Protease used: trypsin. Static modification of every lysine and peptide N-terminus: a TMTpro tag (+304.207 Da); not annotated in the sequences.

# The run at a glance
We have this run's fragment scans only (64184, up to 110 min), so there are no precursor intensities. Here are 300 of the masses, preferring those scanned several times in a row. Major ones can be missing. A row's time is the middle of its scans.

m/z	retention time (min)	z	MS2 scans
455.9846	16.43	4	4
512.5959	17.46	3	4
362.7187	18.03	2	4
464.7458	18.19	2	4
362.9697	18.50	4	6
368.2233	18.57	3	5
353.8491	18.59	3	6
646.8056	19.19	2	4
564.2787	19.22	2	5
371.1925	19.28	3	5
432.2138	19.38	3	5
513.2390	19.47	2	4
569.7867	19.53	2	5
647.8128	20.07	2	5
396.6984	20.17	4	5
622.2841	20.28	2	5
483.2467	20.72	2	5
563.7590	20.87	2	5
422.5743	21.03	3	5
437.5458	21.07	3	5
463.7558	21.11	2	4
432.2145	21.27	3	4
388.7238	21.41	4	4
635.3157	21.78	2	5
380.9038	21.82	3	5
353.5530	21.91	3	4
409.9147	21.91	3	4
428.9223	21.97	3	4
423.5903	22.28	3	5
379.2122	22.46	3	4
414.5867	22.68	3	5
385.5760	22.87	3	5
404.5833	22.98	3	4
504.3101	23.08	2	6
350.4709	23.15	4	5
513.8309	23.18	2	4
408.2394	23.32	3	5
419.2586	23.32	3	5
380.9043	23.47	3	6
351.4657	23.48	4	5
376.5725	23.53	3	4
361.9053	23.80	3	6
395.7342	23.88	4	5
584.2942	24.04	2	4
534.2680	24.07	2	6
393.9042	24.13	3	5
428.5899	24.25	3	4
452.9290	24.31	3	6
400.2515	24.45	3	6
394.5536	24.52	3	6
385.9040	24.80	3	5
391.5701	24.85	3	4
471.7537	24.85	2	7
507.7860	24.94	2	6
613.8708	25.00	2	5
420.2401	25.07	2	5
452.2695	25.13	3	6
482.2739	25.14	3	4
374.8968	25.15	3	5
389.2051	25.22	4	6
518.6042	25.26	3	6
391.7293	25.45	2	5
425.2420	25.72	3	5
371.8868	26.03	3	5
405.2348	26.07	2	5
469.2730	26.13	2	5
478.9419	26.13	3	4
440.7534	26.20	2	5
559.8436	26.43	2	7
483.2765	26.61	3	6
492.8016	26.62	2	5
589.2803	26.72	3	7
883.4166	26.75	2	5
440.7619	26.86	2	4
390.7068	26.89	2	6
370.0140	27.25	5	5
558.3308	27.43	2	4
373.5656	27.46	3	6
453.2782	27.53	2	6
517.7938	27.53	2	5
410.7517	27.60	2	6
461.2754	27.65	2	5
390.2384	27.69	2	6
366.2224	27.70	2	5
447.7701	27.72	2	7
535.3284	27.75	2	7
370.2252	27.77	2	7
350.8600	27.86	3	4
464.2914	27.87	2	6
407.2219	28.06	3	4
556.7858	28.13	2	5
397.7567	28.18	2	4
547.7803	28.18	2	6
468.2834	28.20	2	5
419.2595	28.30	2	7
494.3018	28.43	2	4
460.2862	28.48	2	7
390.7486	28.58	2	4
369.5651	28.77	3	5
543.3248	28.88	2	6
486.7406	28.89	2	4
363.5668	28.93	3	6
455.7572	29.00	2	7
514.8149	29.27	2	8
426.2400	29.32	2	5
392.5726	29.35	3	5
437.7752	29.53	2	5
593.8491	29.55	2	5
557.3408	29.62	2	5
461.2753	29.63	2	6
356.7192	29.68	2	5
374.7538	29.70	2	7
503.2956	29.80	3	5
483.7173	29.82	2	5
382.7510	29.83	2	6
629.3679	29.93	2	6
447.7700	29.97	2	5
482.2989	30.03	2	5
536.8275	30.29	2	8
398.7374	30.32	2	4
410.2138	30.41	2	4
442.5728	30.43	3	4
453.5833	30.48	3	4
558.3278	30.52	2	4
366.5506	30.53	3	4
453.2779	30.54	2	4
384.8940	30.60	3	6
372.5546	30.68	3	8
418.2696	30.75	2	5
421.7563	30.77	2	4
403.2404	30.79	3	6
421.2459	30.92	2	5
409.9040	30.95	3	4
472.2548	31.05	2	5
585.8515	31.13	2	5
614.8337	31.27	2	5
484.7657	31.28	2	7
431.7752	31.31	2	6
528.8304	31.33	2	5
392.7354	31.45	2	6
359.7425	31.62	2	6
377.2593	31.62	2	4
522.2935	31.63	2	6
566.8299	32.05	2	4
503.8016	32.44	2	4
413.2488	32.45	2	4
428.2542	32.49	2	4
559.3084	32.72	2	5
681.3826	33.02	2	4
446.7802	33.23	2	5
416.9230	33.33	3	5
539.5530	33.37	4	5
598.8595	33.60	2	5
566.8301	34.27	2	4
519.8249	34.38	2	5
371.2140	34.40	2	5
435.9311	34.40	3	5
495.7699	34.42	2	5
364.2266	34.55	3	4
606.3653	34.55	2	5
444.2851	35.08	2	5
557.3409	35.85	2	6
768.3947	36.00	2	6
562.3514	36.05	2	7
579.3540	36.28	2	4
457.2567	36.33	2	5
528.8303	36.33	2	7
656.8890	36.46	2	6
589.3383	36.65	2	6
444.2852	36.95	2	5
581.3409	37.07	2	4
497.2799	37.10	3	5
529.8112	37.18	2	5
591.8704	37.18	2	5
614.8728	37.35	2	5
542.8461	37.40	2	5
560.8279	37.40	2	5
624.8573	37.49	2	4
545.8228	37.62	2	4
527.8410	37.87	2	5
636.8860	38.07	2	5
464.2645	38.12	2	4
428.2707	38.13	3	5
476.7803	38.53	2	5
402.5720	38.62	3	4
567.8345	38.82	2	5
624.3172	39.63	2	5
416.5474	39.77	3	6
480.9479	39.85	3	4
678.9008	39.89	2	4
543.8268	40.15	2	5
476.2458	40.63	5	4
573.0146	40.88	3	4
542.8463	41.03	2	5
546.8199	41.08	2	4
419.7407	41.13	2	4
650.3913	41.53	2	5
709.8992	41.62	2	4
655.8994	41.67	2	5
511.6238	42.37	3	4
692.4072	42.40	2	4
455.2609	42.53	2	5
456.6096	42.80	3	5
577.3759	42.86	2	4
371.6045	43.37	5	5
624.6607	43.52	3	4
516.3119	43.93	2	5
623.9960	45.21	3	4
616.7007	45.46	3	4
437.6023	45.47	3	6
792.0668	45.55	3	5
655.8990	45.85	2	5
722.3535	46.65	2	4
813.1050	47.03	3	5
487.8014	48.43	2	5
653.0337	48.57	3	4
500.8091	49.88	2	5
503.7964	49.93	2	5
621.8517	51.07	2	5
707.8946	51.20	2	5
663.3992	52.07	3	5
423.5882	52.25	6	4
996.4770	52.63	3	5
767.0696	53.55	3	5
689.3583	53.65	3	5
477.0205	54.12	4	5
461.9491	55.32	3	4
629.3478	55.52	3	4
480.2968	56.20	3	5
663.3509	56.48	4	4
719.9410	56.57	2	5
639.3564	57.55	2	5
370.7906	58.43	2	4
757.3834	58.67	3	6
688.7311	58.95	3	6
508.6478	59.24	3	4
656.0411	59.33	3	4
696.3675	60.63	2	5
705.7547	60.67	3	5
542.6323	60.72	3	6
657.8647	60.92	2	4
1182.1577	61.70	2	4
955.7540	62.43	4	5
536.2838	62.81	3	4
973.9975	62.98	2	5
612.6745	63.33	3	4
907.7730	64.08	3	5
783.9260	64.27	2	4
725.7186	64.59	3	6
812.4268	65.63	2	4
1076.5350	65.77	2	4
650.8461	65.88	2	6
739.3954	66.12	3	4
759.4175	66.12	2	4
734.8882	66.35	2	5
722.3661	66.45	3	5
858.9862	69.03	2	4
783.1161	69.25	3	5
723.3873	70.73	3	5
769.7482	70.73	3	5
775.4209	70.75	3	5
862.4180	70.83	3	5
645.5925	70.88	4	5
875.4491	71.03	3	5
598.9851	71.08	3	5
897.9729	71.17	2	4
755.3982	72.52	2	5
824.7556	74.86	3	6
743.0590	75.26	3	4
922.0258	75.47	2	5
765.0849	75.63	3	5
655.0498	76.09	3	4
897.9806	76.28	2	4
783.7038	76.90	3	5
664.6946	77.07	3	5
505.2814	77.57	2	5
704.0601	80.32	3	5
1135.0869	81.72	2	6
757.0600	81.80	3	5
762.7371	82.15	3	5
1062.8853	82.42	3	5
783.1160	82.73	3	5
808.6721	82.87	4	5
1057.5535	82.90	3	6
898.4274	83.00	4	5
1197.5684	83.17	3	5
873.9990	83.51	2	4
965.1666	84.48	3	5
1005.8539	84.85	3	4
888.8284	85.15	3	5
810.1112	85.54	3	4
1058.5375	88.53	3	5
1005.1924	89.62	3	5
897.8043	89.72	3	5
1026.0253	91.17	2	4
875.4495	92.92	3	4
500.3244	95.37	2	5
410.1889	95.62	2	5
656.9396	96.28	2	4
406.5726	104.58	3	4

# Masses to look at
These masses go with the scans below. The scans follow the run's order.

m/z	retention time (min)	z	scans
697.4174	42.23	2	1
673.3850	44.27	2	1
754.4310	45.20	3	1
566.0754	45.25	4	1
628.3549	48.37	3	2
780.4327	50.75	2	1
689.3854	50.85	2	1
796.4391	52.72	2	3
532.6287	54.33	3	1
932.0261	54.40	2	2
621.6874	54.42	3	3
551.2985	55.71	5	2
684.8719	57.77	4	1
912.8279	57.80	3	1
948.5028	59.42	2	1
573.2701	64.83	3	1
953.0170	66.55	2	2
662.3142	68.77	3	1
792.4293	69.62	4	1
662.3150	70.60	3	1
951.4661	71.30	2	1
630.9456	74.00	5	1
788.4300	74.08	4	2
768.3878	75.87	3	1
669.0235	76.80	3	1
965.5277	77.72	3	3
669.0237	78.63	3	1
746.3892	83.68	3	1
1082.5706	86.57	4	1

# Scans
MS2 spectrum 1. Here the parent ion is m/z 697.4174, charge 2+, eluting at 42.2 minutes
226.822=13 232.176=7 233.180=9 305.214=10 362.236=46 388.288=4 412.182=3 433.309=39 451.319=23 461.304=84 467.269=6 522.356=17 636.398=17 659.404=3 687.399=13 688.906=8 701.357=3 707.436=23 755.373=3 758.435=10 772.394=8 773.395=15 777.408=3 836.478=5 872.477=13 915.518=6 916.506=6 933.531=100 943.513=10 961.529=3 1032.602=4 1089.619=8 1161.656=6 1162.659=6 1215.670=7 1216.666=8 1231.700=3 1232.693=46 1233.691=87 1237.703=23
Fragment annotation: y1+ = 451.319 | y2+ = 522.356 | y3+ = 636.398 | y4+ = 707.436 | y5+ = 836.478 | y6+ = 933.531 | y6++ = 467.269 | y7+ = 1032.602 | b1+ = 362.236 | b2+ = 461.304 | b4+ = 687.399 | b5+ = 758.435 | b6+ = 872.477 | b7+ = 943.513 | y6-H2O+ = 915.518 | y6-NH3+ = 916.506 | a2+ = 433.309 | a4+ = 659.404 | parent-NH3++ = 688.906 | int(PEAN) = 412.182 | whole tag = 305.214
Hits:
* GVPEANAK (0.99)

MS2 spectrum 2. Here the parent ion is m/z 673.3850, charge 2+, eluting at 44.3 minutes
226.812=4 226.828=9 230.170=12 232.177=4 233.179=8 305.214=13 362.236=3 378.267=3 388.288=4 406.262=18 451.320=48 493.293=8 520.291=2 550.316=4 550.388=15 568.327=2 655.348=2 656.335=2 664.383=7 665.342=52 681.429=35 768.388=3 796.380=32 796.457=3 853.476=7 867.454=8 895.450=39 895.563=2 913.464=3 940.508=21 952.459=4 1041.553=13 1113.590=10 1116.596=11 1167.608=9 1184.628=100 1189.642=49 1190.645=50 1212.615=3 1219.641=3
Fragment annotation: y1+ = 451.320 | y2+ = 550.388 | y3+ = 681.429 | y4+ = 796.457 | y5+ = 853.476 | y6+ = 940.508 | b1+ = 406.262 | b2+ = 493.293 | b3+ = 550.316 | b4+ = 665.342 | b5+ = 796.380 | b6+ = 895.450 | a1+ = 378.267 | a5+ = 768.388 | a6+ = 867.454 | parent-H2O++ = 664.383 | whole tag = 305.214
Hits:
* TSGDMVK (0.99)

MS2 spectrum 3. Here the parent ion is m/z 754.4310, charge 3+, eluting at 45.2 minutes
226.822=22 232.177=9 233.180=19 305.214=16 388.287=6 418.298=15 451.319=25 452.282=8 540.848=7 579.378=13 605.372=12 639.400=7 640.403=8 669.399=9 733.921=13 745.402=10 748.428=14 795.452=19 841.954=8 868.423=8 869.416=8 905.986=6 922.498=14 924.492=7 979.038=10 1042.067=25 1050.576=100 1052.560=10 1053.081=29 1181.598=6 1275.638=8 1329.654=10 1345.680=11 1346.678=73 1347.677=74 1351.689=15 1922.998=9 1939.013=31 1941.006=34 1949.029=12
Fragment annotation: y1+ = 451.319 | y2+ = 579.378 | y4+ = 795.452 | y5+ = 924.492 | y6+ = 1052.560 | y7+ = 1181.598 | y10++ = 922.498 | b1+ = 418.298 | b4++ = 540.848 | b5++ = 605.372 | b6++ = 669.399 | b7++ = 733.921 | b9++ = 841.954 | b10++ = 905.986 | parent-H2O+++ = 748.428 | whole tag = 305.214
Hits:
* LTKEEQESEQK (0.99)

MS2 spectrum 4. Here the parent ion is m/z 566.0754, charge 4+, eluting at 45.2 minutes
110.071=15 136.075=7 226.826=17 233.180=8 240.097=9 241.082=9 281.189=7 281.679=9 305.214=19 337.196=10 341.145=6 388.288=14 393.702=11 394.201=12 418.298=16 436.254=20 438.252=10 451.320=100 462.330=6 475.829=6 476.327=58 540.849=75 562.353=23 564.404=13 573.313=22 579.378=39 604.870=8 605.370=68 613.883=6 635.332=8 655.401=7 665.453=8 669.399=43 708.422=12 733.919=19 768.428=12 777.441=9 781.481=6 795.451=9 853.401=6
The same neutral mass as scan 3, in a different charge state and at about the same time. Shared peaks include scan 3's b1+, b4++, b5++, b6++, b7++, y1+, y2+ and y4+.
Fragment annotation: y1+ = 451.320 | y2+ = 579.378 | y3+ = 708.422 | y4+ = 795.451 | b1+ = 418.298 | b3++ = 476.327 | b4++ = 540.849 | b5++ = 605.370 | b6++ = 669.399 | b7++ = 733.919 | b8++ = 777.441 | y2-NH3+ = 562.353 | y2-NH3++ = 281.679 | b8-H2O++ = 768.428 | whole tag = 305.214
Hits:
* LTKEEQESEQK (0.99)

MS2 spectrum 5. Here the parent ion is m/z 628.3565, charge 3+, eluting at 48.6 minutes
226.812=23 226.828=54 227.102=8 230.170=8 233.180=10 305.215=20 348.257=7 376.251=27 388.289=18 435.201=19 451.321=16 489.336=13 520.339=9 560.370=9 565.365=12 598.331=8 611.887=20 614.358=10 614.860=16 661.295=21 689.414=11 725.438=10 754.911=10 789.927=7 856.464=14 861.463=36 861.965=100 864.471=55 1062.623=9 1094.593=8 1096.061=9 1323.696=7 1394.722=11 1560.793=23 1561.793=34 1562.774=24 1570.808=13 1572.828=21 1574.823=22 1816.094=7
Fragment annotation: y3+ = 435.201 | y5+ = 661.295 | y8+ = 1323.696 | y9+ = 1394.722 | b1+ = 376.251 | b2+ = 489.336 | b3+ = 560.370 | b4+ = 689.414 | b6++ = 611.887 | a1+ = 348.257 | whole tag = 305.215
Hits:
* AIAETKPEMER (0.99)

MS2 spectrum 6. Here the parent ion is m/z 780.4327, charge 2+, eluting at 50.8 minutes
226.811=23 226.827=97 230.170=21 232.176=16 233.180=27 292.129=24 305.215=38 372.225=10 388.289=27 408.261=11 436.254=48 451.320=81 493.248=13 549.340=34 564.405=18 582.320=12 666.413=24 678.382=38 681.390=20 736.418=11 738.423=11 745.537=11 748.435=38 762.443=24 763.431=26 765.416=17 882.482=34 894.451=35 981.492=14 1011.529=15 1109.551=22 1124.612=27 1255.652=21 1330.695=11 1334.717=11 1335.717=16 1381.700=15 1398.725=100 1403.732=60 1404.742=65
Fragment annotation: y1+ = 451.320 | y3+ = 666.413 | y5+ = 882.482 | y6+ = 1011.529 | y7+ = 1124.612 | b1+ = 436.254 | b2+ = 549.340 | b3+ = 678.382 | b4+ = 765.416 | b5+ = 894.451 | b6+ = 981.492 | b7+ = 1109.551 | a1+ = 408.261 | whole tag = 305.215
Hits:
* MLESESQK (0.99)

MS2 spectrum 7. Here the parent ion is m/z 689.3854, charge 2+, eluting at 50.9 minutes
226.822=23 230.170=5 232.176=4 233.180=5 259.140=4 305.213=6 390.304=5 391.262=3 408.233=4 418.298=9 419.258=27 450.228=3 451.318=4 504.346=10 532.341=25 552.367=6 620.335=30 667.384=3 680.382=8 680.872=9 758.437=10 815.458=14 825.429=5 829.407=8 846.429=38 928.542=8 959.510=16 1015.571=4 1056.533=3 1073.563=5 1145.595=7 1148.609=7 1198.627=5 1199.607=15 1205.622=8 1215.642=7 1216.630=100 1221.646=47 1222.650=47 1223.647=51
Fragment annotation: y4+ = 450.228 | y6+ = 620.335 | y8+ = 846.429 | y9+ = 959.510 | b1+ = 419.258 | b2+ = 532.341 | b4+ = 758.437 | b5+ = 815.458 | b6+ = 928.542 | b7+ = 1015.571 | y2-NH3+ = 259.140 | y8-NH3+ = 829.407 | a1+ = 391.262 | a2+ = 504.346 | parent-H2O++ = 680.382 | parent-NH3++ = 680.872 | whole tag = 305.213
Hits:
* NLPEGLSSTR (0.99)

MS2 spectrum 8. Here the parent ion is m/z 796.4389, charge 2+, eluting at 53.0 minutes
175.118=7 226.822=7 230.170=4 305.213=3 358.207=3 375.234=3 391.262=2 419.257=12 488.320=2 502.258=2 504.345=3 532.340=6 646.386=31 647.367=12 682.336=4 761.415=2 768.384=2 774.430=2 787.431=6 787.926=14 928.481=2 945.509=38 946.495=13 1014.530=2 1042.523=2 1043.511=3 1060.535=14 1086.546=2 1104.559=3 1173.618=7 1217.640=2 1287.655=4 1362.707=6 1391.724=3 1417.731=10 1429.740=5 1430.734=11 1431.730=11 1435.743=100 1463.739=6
Fragment annotation: y1+ = 175.118 | y3+ = 375.234 | y4+ = 488.320 | y6+ = 646.386 | y9+ = 945.509 | y10+ = 1060.535 | y11+ = 1173.618 | b1+ = 419.257 | b2+ = 532.340 | b3+ = 647.367 | b6+ = 946.495 | b8+ = 1104.559 | b9+ = 1217.640 | y3-NH3+ = 358.207 | y10-H2O+ = 1042.523 | y10-NH3+ = 1043.511 | b6-H2O+ = 928.481 | b8-H2O+ = 1086.546 | b10-NH3+ = 1287.655 | a1+ = 391.262 | a2+ = 504.345 | parent-H2O++ = 787.431 | parent-NH3++ = 787.926 | whole tag = 305.213
Hits:
* NLN(deam)GQNGTISLR (0.80)
* NLNGQN(deam)GTISLR (0.15)
The fragments leave the site open.

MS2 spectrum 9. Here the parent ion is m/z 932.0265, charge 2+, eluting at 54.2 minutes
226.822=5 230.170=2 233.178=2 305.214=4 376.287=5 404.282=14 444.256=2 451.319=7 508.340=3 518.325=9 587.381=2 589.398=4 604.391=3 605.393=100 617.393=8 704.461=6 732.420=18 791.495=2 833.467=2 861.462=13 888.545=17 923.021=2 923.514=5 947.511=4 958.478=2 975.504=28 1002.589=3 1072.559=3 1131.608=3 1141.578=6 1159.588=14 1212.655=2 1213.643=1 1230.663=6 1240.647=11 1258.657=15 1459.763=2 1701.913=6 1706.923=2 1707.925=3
Fragment annotation: y1+ = 451.319 | y2+ = 508.340 | y3+ = 605.393 | y4+ = 704.461 | y5+ = 791.495 | y6+ = 888.545 | y7+ = 1002.589 | y11+ = 1459.763 | b1+ = 404.282 | b2+ = 518.325 | b3+ = 617.393 | b4+ = 732.420 | b5+ = 861.462 | b6+ = 975.504 | b7+ = 1072.559 | b8+ = 1159.588 | b9+ = 1258.657 | y3-H2O+ = 587.381 | b6-NH3+ = 958.478 | b8-H2O+ = 1141.578 | b9-H2O+ = 1240.647 | a1+ = 376.287 | a3+ = 589.398 | a5+ = 833.467 | a6+ = 947.511 | a9+ = 1230.663 | parent-H2O++ = 923.021 | parent-NH3++ = 923.514 | whole tag = 305.214
Hits:
* VNVDENPSVPGK (0.99)

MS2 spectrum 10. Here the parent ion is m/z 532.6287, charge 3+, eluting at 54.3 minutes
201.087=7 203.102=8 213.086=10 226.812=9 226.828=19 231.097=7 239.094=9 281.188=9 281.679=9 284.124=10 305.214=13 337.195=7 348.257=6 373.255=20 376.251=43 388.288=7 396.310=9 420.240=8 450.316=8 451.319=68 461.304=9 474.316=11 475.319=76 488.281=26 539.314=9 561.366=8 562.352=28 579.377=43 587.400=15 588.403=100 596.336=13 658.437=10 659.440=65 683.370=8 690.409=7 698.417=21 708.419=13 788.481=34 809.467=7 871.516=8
Fragment annotation: y3+ = 373.255 | y4+ = 488.281 | y6+ = 698.417 | b1+ = 376.251 | b2+ = 539.314 | b3+ = 596.336 | b4+ = 683.370 | a1+ = 348.257 | whole tag = 305.214
Hits:
* AYGSTNPIN(deam)VVR (0.99)

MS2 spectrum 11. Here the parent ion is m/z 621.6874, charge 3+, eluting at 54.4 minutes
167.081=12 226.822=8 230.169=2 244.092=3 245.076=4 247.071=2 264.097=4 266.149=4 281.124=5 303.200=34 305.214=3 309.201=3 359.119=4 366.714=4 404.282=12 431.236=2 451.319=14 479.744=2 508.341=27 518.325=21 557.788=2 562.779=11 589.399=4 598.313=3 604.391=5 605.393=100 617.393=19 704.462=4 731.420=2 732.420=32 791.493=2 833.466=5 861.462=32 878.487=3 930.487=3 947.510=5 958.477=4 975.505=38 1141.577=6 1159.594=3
Same neutral mass as scan 9, at another charge and at about the same time. Recurring here: scan 9's b5+, b6+, b8+, y1+, y2+, y3+, y4+ and y5+.
Fragment annotation: y1+ = 451.319 | y2+ = 508.341 | y3+ = 605.393 | y3++ = 303.200 | y4+ = 704.462 | y5+ = 791.493 | b1+ = 404.282 | b2+ = 518.325 | b3+ = 617.393 | b4+ = 732.420 | b5+ = 861.462 | b6+ = 975.505 | b8+ = 1159.594 | b6-NH3+ = 958.477 | b8-H2O+ = 1141.577 | a3+ = 589.399 | a5+ = 833.466 | a6+ = 947.510 | int(EN) = 244.092 | int(DE) = 245.076 | int(DEN) = 359.119 | whole tag = 305.214
Hits:
* VNVDENPSVPGK (0.99)

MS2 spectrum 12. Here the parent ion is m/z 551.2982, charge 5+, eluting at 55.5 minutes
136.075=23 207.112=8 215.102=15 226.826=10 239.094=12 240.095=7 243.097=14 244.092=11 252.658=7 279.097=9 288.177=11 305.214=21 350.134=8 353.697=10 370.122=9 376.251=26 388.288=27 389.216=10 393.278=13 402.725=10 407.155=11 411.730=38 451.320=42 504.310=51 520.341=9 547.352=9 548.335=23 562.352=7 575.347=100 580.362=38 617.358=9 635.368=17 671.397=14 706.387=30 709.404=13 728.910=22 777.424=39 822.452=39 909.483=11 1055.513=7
Fragment annotation: y1+ = 451.320 | y2+ = 580.362 | y3+ = 709.404 | y4+ = 822.452 | y4++ = 411.730 | y5+ = 909.483 | y6++ = 671.397 | y7++ = 728.910 | b1+ = 376.251 | b2+ = 504.310 | b3+ = 575.347 | b4+ = 706.387 | b5+ = 777.424 | b7+ = 1055.513 | y2-H2O+ = 562.352 | y4-H2O++ = 402.725 | a3+ = 547.352 | int(P(ox)E-CO) = 215.102 | int(P(ox)E) = 243.097 | int(DQ) = 244.092 | int(YD) = 279.097 | int(AYD) = 350.134 | int(YDQ) = 407.155 | int(KS) = 520.341 | int(DK) = 548.335 | int(DKS-H2O) = 617.358 | int(DKS) = 635.368 | imm(Y) = 136.075 | whole tag = 305.214
Hits:
* AQAMAYDQIDKSP(ox)EEK (0.99)

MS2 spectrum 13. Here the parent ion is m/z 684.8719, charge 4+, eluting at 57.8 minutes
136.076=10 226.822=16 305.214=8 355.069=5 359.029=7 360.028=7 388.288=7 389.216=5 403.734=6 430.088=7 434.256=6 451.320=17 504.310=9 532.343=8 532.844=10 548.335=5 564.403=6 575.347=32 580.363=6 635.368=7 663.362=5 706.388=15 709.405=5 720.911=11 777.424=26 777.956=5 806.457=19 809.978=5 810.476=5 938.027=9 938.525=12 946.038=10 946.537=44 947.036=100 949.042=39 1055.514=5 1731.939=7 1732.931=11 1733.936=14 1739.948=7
Relative to scan 12, the neutral mass is about 16.00 Da lighter. The peaks in common include that scan's b2+, b3+, b4+, b5+, b7+, y1+, y2+ and y3+. Moved by the same mass, divided by the ion's charge: scan 12's y4+ to 806.457, y4++ to 403.734, y7++ to 720.911.
Fragment annotation: y1+ = 451.320 | y2+ = 580.363 | y3+ = 709.405 | y4+ = 806.457 | y4++ = 403.734 | y7++ = 720.911 | b2+ = 504.310 | b3+ = 575.347 | b4+ = 706.388 | b5+ = 777.424 | b7+ = 1055.514 | int(DKS) = 635.368 | imm(Y) = 136.076 | whole tag = 305.214
Hits:
* AQAMAYDQIDKSPEEK (0.99)

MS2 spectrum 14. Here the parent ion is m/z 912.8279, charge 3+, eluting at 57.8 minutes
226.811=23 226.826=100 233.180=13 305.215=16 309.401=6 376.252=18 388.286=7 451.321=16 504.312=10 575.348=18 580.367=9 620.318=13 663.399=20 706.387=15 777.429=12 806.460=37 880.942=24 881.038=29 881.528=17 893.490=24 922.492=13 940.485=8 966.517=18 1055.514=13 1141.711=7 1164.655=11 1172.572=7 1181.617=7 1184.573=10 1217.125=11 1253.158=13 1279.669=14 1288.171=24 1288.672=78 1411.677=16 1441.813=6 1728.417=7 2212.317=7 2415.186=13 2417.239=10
The same neutral mass as scan 13, in a different charge state and at about the same time. Shared peaks include scan 13's b2+, b3+, b4+, b5+, b7+, y1+, y2+ and y4+.
Fragment annotation: y1+ = 451.321 | y2+ = 580.367 | y4+ = 806.460 | y5+ = 893.490 | y6++ = 663.399 | b1+ = 376.252 | b2+ = 504.312 | b3+ = 575.348 | b4+ = 706.387 | b5+ = 777.429 | b6+ = 940.485 | b7+ = 1055.514 | b10+ = 1411.677 | b11++ = 922.492 | whole tag = 305.215
Hits:
* AQAMAYDQIDKSPEEK (0.99)

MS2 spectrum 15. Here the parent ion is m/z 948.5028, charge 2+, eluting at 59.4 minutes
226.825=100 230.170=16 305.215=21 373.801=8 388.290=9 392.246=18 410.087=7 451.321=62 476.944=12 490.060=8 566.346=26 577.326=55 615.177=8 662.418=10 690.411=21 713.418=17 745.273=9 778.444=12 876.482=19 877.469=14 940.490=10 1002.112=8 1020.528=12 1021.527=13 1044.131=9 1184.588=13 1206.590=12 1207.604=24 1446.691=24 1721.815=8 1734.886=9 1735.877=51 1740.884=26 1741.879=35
Fragment annotation: y1+ = 451.321 | y2+ = 566.346 | y3+ = 713.418 | y4+ = 876.482 | y7+ = 1206.590 | b1+ = 392.246 | b3+ = 577.326 | b4+ = 690.411 | b7+ = 1020.528 | a4+ = 662.418 | whole tag = 305.215 | b7+ M+1 = 1021.527
Hits:
* SGQISNEYFDK (0.99)

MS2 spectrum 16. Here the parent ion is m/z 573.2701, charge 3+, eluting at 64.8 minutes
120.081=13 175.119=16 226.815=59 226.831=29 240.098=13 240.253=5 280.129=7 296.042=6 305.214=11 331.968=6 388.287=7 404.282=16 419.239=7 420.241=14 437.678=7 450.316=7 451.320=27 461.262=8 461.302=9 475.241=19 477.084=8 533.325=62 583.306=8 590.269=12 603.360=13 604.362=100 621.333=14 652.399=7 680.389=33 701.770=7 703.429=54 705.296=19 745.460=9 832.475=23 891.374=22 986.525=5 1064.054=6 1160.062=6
Fragment annotation: y1+ = 175.119 | y3+ = 475.241 | y4+ = 590.269 | y5+ = 705.296 | y6+ = 891.374 | b1+ = 404.282 | b2+ = 533.325 | b3+ = 680.389 | y6-NH3++ = 437.678 | a3+ = 652.399 | imm(F) = 120.081 | whole tag = 305.214
Hits:
* VEFM(ox)WDDYHR (0.99)

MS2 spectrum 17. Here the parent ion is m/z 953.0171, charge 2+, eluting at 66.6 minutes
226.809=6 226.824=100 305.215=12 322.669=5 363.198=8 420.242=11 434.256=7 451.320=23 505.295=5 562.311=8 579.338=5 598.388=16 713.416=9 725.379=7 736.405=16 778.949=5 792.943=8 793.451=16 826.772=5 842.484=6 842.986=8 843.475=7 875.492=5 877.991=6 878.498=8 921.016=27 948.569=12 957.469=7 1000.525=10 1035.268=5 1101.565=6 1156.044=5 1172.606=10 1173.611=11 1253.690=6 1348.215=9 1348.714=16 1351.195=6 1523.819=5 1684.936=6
Fragment annotation: y1+ = 451.320 | y6+ = 948.569 | b1+ = 434.256 | b2+ = 505.295 | b6+ = 957.469 | parent-CH4SO++ = 921.016 | whole tag = 305.215
Hits:
* EAM(ox)AFSPESLAK (0.90)
Likely interfering peptide: DAAYKEQGLVATTGEDFK/3 at m/z 952.53, with y2+ = 598.388 | y3+ = 713.416 | b4+ = 725.379 | y6+ = 1000.525 | y8+ = 1172.606

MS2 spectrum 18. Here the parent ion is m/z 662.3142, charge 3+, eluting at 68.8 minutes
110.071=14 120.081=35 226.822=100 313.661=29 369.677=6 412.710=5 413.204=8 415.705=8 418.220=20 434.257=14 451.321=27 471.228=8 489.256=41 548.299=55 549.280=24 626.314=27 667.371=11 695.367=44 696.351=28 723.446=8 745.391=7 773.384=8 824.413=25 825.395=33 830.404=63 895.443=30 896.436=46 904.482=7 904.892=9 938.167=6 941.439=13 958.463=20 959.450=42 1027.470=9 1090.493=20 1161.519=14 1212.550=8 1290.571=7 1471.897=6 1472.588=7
Fragment annotation: y3+ = 418.220 | y4+ = 489.256 | y5+ = 626.314 | y5++ = 313.661 | y6+ = 773.384 | y7+ = 830.404 | y7++ = 415.705 | y8+ = 959.450 | y9+ = 1090.493 | y10+ = 1161.519 | y11+ = 1290.571 | b1+ = 434.257 | b2+ = 548.299 | b3+ = 695.367 | b4+ = 824.413 | b5+ = 895.443 | b8+ = 1212.550 | a3+ = 667.371 | imm(H) = 110.071 | imm(F) = 120.081
Hits:
* ENFEAMQ(deam)GFHAGWR (0.85)
* anything else (0.15)

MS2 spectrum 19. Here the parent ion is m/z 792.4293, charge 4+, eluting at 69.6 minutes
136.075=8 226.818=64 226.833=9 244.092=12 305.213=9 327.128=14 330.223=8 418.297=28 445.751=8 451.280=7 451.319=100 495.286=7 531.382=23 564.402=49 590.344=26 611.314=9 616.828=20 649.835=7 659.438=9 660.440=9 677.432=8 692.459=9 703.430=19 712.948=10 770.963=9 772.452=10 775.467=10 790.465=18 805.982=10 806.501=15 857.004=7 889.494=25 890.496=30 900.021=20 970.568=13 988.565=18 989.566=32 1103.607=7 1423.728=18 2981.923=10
Fragment annotation: y1+ = 451.319 | y2+ = 564.402 | y6++ = 677.432 | y7++ = 712.948 | y9++ = 805.982 | y11++ = 900.021 | b1+ = 418.297 | b3+ = 590.344 | b4+ = 703.430 | b5+ = 790.465 | b5-H2O+ = 772.452 | int(NE) = 244.092 | whole tag = 305.213
Hits:
* IGDISTSNEM(ox)STADAKEDLIK (0.99)
Likely interfering peptide: LIQDDVNETAYNQIK/3 at m/z 791.44, with b2+ = 531.382 | b3+ = 659.438 | y3+ = 692.459 | y4+ = 806.501 | b5+ = 889.494 | b6+ = 988.565

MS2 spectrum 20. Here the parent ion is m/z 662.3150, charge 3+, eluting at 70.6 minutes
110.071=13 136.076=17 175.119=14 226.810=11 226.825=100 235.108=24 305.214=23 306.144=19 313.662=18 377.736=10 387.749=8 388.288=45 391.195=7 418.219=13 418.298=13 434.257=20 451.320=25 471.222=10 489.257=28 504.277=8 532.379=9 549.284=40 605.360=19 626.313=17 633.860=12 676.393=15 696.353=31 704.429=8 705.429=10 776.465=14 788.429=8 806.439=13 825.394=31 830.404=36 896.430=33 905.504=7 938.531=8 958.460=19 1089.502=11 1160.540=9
The same precursor as scan 18, but 2 min later. A modification may sit on another residue here, which would move the fragments between the two sites. Recurring here: that scan's b1+, y3+, y4+, y5+, y5++ and y7+.
Fragment annotation: y1+ = 175.119 | y3+ = 418.219 | y4+ = 489.257 | y5+ = 626.313 | y5++ = 313.662 | y7+ = 830.404 | y8+ = 958.460 | y9+ = 1089.502 | y10+ = 1160.540 | b1+ = 434.257 | b2+ = 549.284 | b3+ = 696.353 | b4+ = 825.394 | b5+ = 896.430 | y8-NH3++ = 471.222 | imm(H) = 110.071 | whole tag = 305.214
Hits:
* EN(deam)FEAMQGFHAGWR (0.99)

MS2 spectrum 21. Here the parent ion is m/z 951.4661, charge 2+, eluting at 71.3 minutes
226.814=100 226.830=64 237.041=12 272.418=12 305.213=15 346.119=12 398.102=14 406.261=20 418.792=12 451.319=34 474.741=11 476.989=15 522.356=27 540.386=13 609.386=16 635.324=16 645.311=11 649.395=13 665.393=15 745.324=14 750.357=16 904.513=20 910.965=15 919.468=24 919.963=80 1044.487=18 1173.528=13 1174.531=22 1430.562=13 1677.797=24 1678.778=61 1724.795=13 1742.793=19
Fragment annotation: y1+ = 451.319 | b1+ = 406.261 | b3+ = 635.324 | b4+ = 750.357 | b6+ = 1044.487 | b7+ = 1173.528 | y3-CH4SO+ = 665.393 | parent-CH4SO++ = 919.468 | whole tag = 305.213
Hits:
* TNDDFFEM(ox)MK (0.45)
* TNDDFFEMM(ox)K (0.45)
The fragments leave the site open.

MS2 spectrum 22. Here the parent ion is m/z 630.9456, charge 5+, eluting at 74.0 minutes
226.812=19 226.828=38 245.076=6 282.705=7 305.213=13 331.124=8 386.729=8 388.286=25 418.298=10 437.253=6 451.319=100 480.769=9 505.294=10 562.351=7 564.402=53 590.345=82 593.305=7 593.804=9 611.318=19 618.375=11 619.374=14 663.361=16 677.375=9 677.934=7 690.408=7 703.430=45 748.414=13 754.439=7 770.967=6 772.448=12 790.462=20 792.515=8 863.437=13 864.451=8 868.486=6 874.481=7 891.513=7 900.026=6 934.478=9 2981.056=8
Against scan 19, this peptide measures about 16.00 Da lighter. Shared peaks include scan 19's b1+, b3+, b4+, b5+, y1+, y2+ and y11++.
Fragment annotation: y1+ = 451.319 | y2+ = 564.402 | y2++ = 282.705 | y4+ = 792.515 | y11++ = 900.026 | b1+ = 418.298 | b3+ = 590.345 | b4+ = 703.430 | b5+ = 790.462 | b6+ = 891.513 | b5-H2O+ = 772.448 | a3+ = 562.351 | int(ED) = 245.076 | int(SNE) = 331.124 | int(DAK) = 619.374 | int(KED) = 677.375 | int(ADAK) = 690.408 | int(DAKE) = 748.414 | whole tag = 305.213
Hits:
* IGDISTSNEMSTADAKEDLIK (0.90)

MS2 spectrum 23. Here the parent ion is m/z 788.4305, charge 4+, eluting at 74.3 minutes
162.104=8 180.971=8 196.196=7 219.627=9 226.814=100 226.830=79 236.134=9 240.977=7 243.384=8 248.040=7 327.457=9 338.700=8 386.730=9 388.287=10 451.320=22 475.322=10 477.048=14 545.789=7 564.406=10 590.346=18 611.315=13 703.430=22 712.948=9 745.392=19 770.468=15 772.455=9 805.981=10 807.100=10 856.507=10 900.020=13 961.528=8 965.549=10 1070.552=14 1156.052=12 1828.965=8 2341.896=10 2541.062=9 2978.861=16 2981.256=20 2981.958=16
The same neutral mass as scan 22, at another charge and at about the same time. Recurring here: that scan's b3+, b4+, y1+, y2+ and y11++.
Fragment annotation: y1+ = 451.320 | y2+ = 564.406 | y7++ = 712.948 | y8++ = 770.468 | y9++ = 805.981 | y10++ = 856.507 | y11++ = 900.020 | y12++ = 965.549 | b2+ = 475.322 | b3+ = 590.346 | b4+ = 703.430 | b5-H2O+ = 772.455
Hits:
* IGDISTSNEMSTADAKEDLIK (0.99)

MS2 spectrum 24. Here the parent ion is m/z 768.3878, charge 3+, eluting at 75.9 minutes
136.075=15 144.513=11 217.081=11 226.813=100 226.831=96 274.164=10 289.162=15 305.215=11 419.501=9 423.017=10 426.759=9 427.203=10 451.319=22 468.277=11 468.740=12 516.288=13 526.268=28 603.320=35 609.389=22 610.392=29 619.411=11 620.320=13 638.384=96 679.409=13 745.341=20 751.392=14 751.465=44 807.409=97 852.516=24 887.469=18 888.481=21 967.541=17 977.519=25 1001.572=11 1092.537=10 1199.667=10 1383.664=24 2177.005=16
Fragment annotation: y2+ = 289.162 | y4+ = 516.288 | y5+ = 603.320 | y7+ = 807.409 | y9+ = 977.519 | y10+ = 1092.537 | b1+ = 468.277 | b3+ = 638.384 | b4+ = 751.465 | b5+ = 852.516 | b6+ = 967.541 | b10+ = 1383.664 | a3+ = 610.392 | int(TD) = 217.081 | imm(Y) = 136.075 | whole tag = 305.215
Hits:
* YGLITDEDDGIGFSQVNR (0.99)

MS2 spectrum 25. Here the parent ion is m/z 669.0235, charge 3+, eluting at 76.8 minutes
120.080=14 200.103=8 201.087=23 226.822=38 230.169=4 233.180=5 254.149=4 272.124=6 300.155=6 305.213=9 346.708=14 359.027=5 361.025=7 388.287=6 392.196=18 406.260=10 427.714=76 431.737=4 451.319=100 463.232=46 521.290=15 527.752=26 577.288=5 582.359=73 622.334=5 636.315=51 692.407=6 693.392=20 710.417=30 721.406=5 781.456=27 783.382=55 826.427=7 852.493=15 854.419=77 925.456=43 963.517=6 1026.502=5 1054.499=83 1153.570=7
Fragment annotation: y1+ = 451.319 | y2+ = 582.359 | y3+ = 710.417 | y4+ = 781.456 | y5+ = 852.493 | b1+ = 406.260 | b2+ = 521.290 | b3+ = 636.315 | b4+ = 783.382 | b5+ = 854.419 | b6+ = 925.456 | b7+ = 1054.499 | b8+ = 1153.570 | y3-H2O+ = 692.407 | y3-NH3+ = 693.392 | a5+ = 826.427 | a7+ = 1026.502 | int(AQ) = 200.103 | int(AE) = 201.087 | int(AAE) = 272.124 | int(AEV) = 300.155 | imm(F) = 120.080 | whole tag = 305.213
Hits:
* TN(deam)DFAAEVAAQMK (0.99)

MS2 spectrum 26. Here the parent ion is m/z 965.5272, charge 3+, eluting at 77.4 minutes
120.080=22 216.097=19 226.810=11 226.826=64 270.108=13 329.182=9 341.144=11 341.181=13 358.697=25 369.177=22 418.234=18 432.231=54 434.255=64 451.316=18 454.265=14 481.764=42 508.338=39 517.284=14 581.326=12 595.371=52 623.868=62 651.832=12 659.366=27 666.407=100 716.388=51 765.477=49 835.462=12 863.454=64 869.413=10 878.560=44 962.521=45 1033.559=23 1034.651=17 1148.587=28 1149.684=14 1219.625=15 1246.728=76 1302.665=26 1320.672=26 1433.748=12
Fragment annotation: y1+ = 451.316 | y2+ = 508.338 | y3+ = 595.371 | y4+ = 666.407 | y5+ = 765.477 | y6+ = 878.560 | y8+ = 1034.651 | y9+ = 1149.684 | y10+ = 1246.728 | y10++ = 623.868 | b1+ = 434.255 | b3+ = 659.366 | b4+ = 716.388 | b5+ = 863.454 | b6+ = 962.521 | b7+ = 1033.559 | b8+ = 1148.587 | b9+ = 1219.625 | b10+ = 1320.672 | b11+ = 1433.748 | b10-H2O+ = 1302.665 | a5+ = 835.462 | int(NT) = 216.097 | int(PN(deam)G) = 270.108 | int(TIN) = 329.182 | int(PN(deam)GV) = 369.177 | int(PN(deam)GVLV) = 581.326 | imm(F) = 120.080
Hits:
* EPQGFVADATINTPN(deam)GVLVASGK (0.99)

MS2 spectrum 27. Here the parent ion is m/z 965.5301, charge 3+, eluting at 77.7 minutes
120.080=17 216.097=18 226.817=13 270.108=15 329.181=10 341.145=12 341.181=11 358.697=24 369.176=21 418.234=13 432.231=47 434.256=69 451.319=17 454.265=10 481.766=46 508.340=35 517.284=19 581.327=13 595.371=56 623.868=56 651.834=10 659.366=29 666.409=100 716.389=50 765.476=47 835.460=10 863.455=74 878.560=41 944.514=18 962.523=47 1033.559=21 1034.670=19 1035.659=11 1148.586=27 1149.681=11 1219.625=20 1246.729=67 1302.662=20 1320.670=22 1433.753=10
Same precursor as scan 26 and at about the same time. Shared peaks include scan 26's y2+, y3+, y4+, y5+, y6+, y9+, y10+ and y10++.
Fragment annotation: y1+ = 451.319 | y2+ = 508.340 | y3+ = 595.371 | y4+ = 666.409 | y5+ = 765.476 | y6+ = 878.560 | y9+ = 1149.681 | y10+ = 1246.729 | y10++ = 623.868 | b1+ = 434.256 | b3+ = 659.366 | b4+ = 716.389 | b5+ = 863.455 | b6+ = 962.523 | b7+ = 1033.559 | b8+ = 1148.586 | b9+ = 1219.625 | b10+ = 1320.670 | b11+ = 1433.753 | b6-H2O+ = 944.514 | b10-H2O+ = 1302.662 | a5+ = 835.460 | int(NT) = 216.097 | int(PN(deam)G) = 270.108 | int(TIN) = 329.181 | int(PN(deam)GV) = 369.176 | int(PN(deam)GVLV) = 581.327 | imm(F) = 120.080
Hits:
* EPQGFVADATINTPN(deam)GVLVASGK (0.95)

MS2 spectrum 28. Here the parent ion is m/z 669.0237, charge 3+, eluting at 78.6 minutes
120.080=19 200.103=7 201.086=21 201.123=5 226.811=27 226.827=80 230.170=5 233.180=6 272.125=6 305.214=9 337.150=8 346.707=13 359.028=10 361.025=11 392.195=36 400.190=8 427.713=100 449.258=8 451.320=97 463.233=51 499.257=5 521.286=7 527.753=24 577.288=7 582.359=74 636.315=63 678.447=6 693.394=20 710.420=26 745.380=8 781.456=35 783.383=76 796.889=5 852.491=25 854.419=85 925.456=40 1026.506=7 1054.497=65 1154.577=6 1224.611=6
The same precursor as scan 25, but 2 min later. The peaks in common include that scan's b5+, b6+, b7+, y1+, y2+, y3+, y4+ and y5+.
Fragment annotation: y1+ = 451.320 | y2+ = 582.359 | y3+ = 710.420 | y4+ = 781.456 | y5+ = 852.491 | b2+ = 521.286 | b3+ = 636.315 | b4+ = 783.383 | b5+ = 854.419 | b6+ = 925.456 | b7+ = 1054.497 | b9+ = 1224.611 | y3-NH3+ = 693.394 | a7+ = 1026.506 | int(AQ) = 200.103 | int(AE) = 201.086 | int(AAE) = 272.125 | imm(F) = 120.080 | whole tag = 305.214
Hits:
* TN(deam)DFAAEVAAQMK (0.98)

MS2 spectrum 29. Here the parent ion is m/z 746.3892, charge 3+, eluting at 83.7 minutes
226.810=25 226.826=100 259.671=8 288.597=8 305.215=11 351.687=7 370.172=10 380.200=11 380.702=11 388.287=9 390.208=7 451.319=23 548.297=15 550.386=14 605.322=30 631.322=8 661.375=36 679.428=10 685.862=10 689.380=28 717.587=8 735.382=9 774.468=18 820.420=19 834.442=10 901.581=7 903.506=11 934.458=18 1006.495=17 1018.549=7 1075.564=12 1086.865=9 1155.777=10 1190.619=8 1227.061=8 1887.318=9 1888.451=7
Fragment annotation: y6+ = 735.382 | y7+ = 834.442 | y9+ = 1006.495 | y11+ = 1190.619 | b4+ = 689.380 | b5+ = 820.420 | b6+ = 934.458 | whole tag = 305.215
Hits:
* DTPAMNIAIGDVAVENFR (0.90)

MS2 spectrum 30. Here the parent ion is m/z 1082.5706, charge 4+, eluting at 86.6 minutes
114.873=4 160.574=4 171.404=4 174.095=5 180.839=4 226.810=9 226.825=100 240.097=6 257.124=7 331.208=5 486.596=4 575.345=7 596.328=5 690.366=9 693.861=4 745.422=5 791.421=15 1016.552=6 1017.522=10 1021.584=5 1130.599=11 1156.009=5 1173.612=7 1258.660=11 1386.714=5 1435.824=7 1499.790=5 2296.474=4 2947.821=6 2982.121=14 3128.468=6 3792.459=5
Fragment annotation: y3+ = 331.208 | y5+ = 596.328 | y9+ = 1021.584 | b3+ = 575.345 | b4+ = 690.366 | b5+ = 791.421 | b7+ = 1017.522 | b8+ = 1130.599 | b9+ = 1258.660 | b10+ = 1386.714 | b11+ = 1499.790
Hits:
* QAADTPEIQQLQQQVAENPEDAALATQLALQLHQVGR (0.90)

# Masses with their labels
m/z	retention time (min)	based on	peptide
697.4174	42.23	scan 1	GVPEANAK
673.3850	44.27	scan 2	TSGDMVK
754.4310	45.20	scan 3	LTKEEQESEQK
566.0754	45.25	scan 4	LTKEEQESEQK
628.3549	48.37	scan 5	AIAETKPEMER
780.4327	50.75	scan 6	MLESESQK
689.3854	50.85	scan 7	NLPEGLSSTR
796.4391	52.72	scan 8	NLN(deam)GQNGTISLR (site uncertain)
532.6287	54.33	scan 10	AYGSTNPIN(deam)VVR
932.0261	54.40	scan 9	VNVDENPSVPGK
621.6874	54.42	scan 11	VNVDENPSVPGK
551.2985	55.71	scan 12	AQAMAYDQIDKSP(ox)EEK
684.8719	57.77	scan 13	AQAMAYDQIDKSPEEK
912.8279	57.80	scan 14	AQAMAYDQIDKSPEEK
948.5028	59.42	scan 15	SGQISNEYFDK
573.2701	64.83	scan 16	VEFM(ox)WDDYHR
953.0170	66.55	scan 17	EAM(ox)AFSPESLAK
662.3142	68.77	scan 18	ENFEAMQ(deam)GFHAGWR
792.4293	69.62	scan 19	IGDISTSNEM(ox)STADAKEDLIK
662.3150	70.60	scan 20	EN(deam)FEAMQGFHAGWR
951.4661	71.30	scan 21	TNDDFFEM(ox)MK (site uncertain)
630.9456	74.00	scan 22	IGDISTSNEMSTADAKEDLIK
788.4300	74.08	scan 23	IGDISTSNEMSTADAKEDLIK
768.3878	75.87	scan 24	YGLITDEDDGIGFSQVNR
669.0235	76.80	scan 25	TN(deam)DFAAEVAAQMK
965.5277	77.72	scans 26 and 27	EPQGFVADATINTPN(deam)GVLVASGK
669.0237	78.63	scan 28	TN(deam)DFAAEVAAQMK
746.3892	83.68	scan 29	DTPAMNIAIGDVAVENFR
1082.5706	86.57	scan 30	QAADTPEIQQLQQQVAENPEDAALATQLALQLHQVGR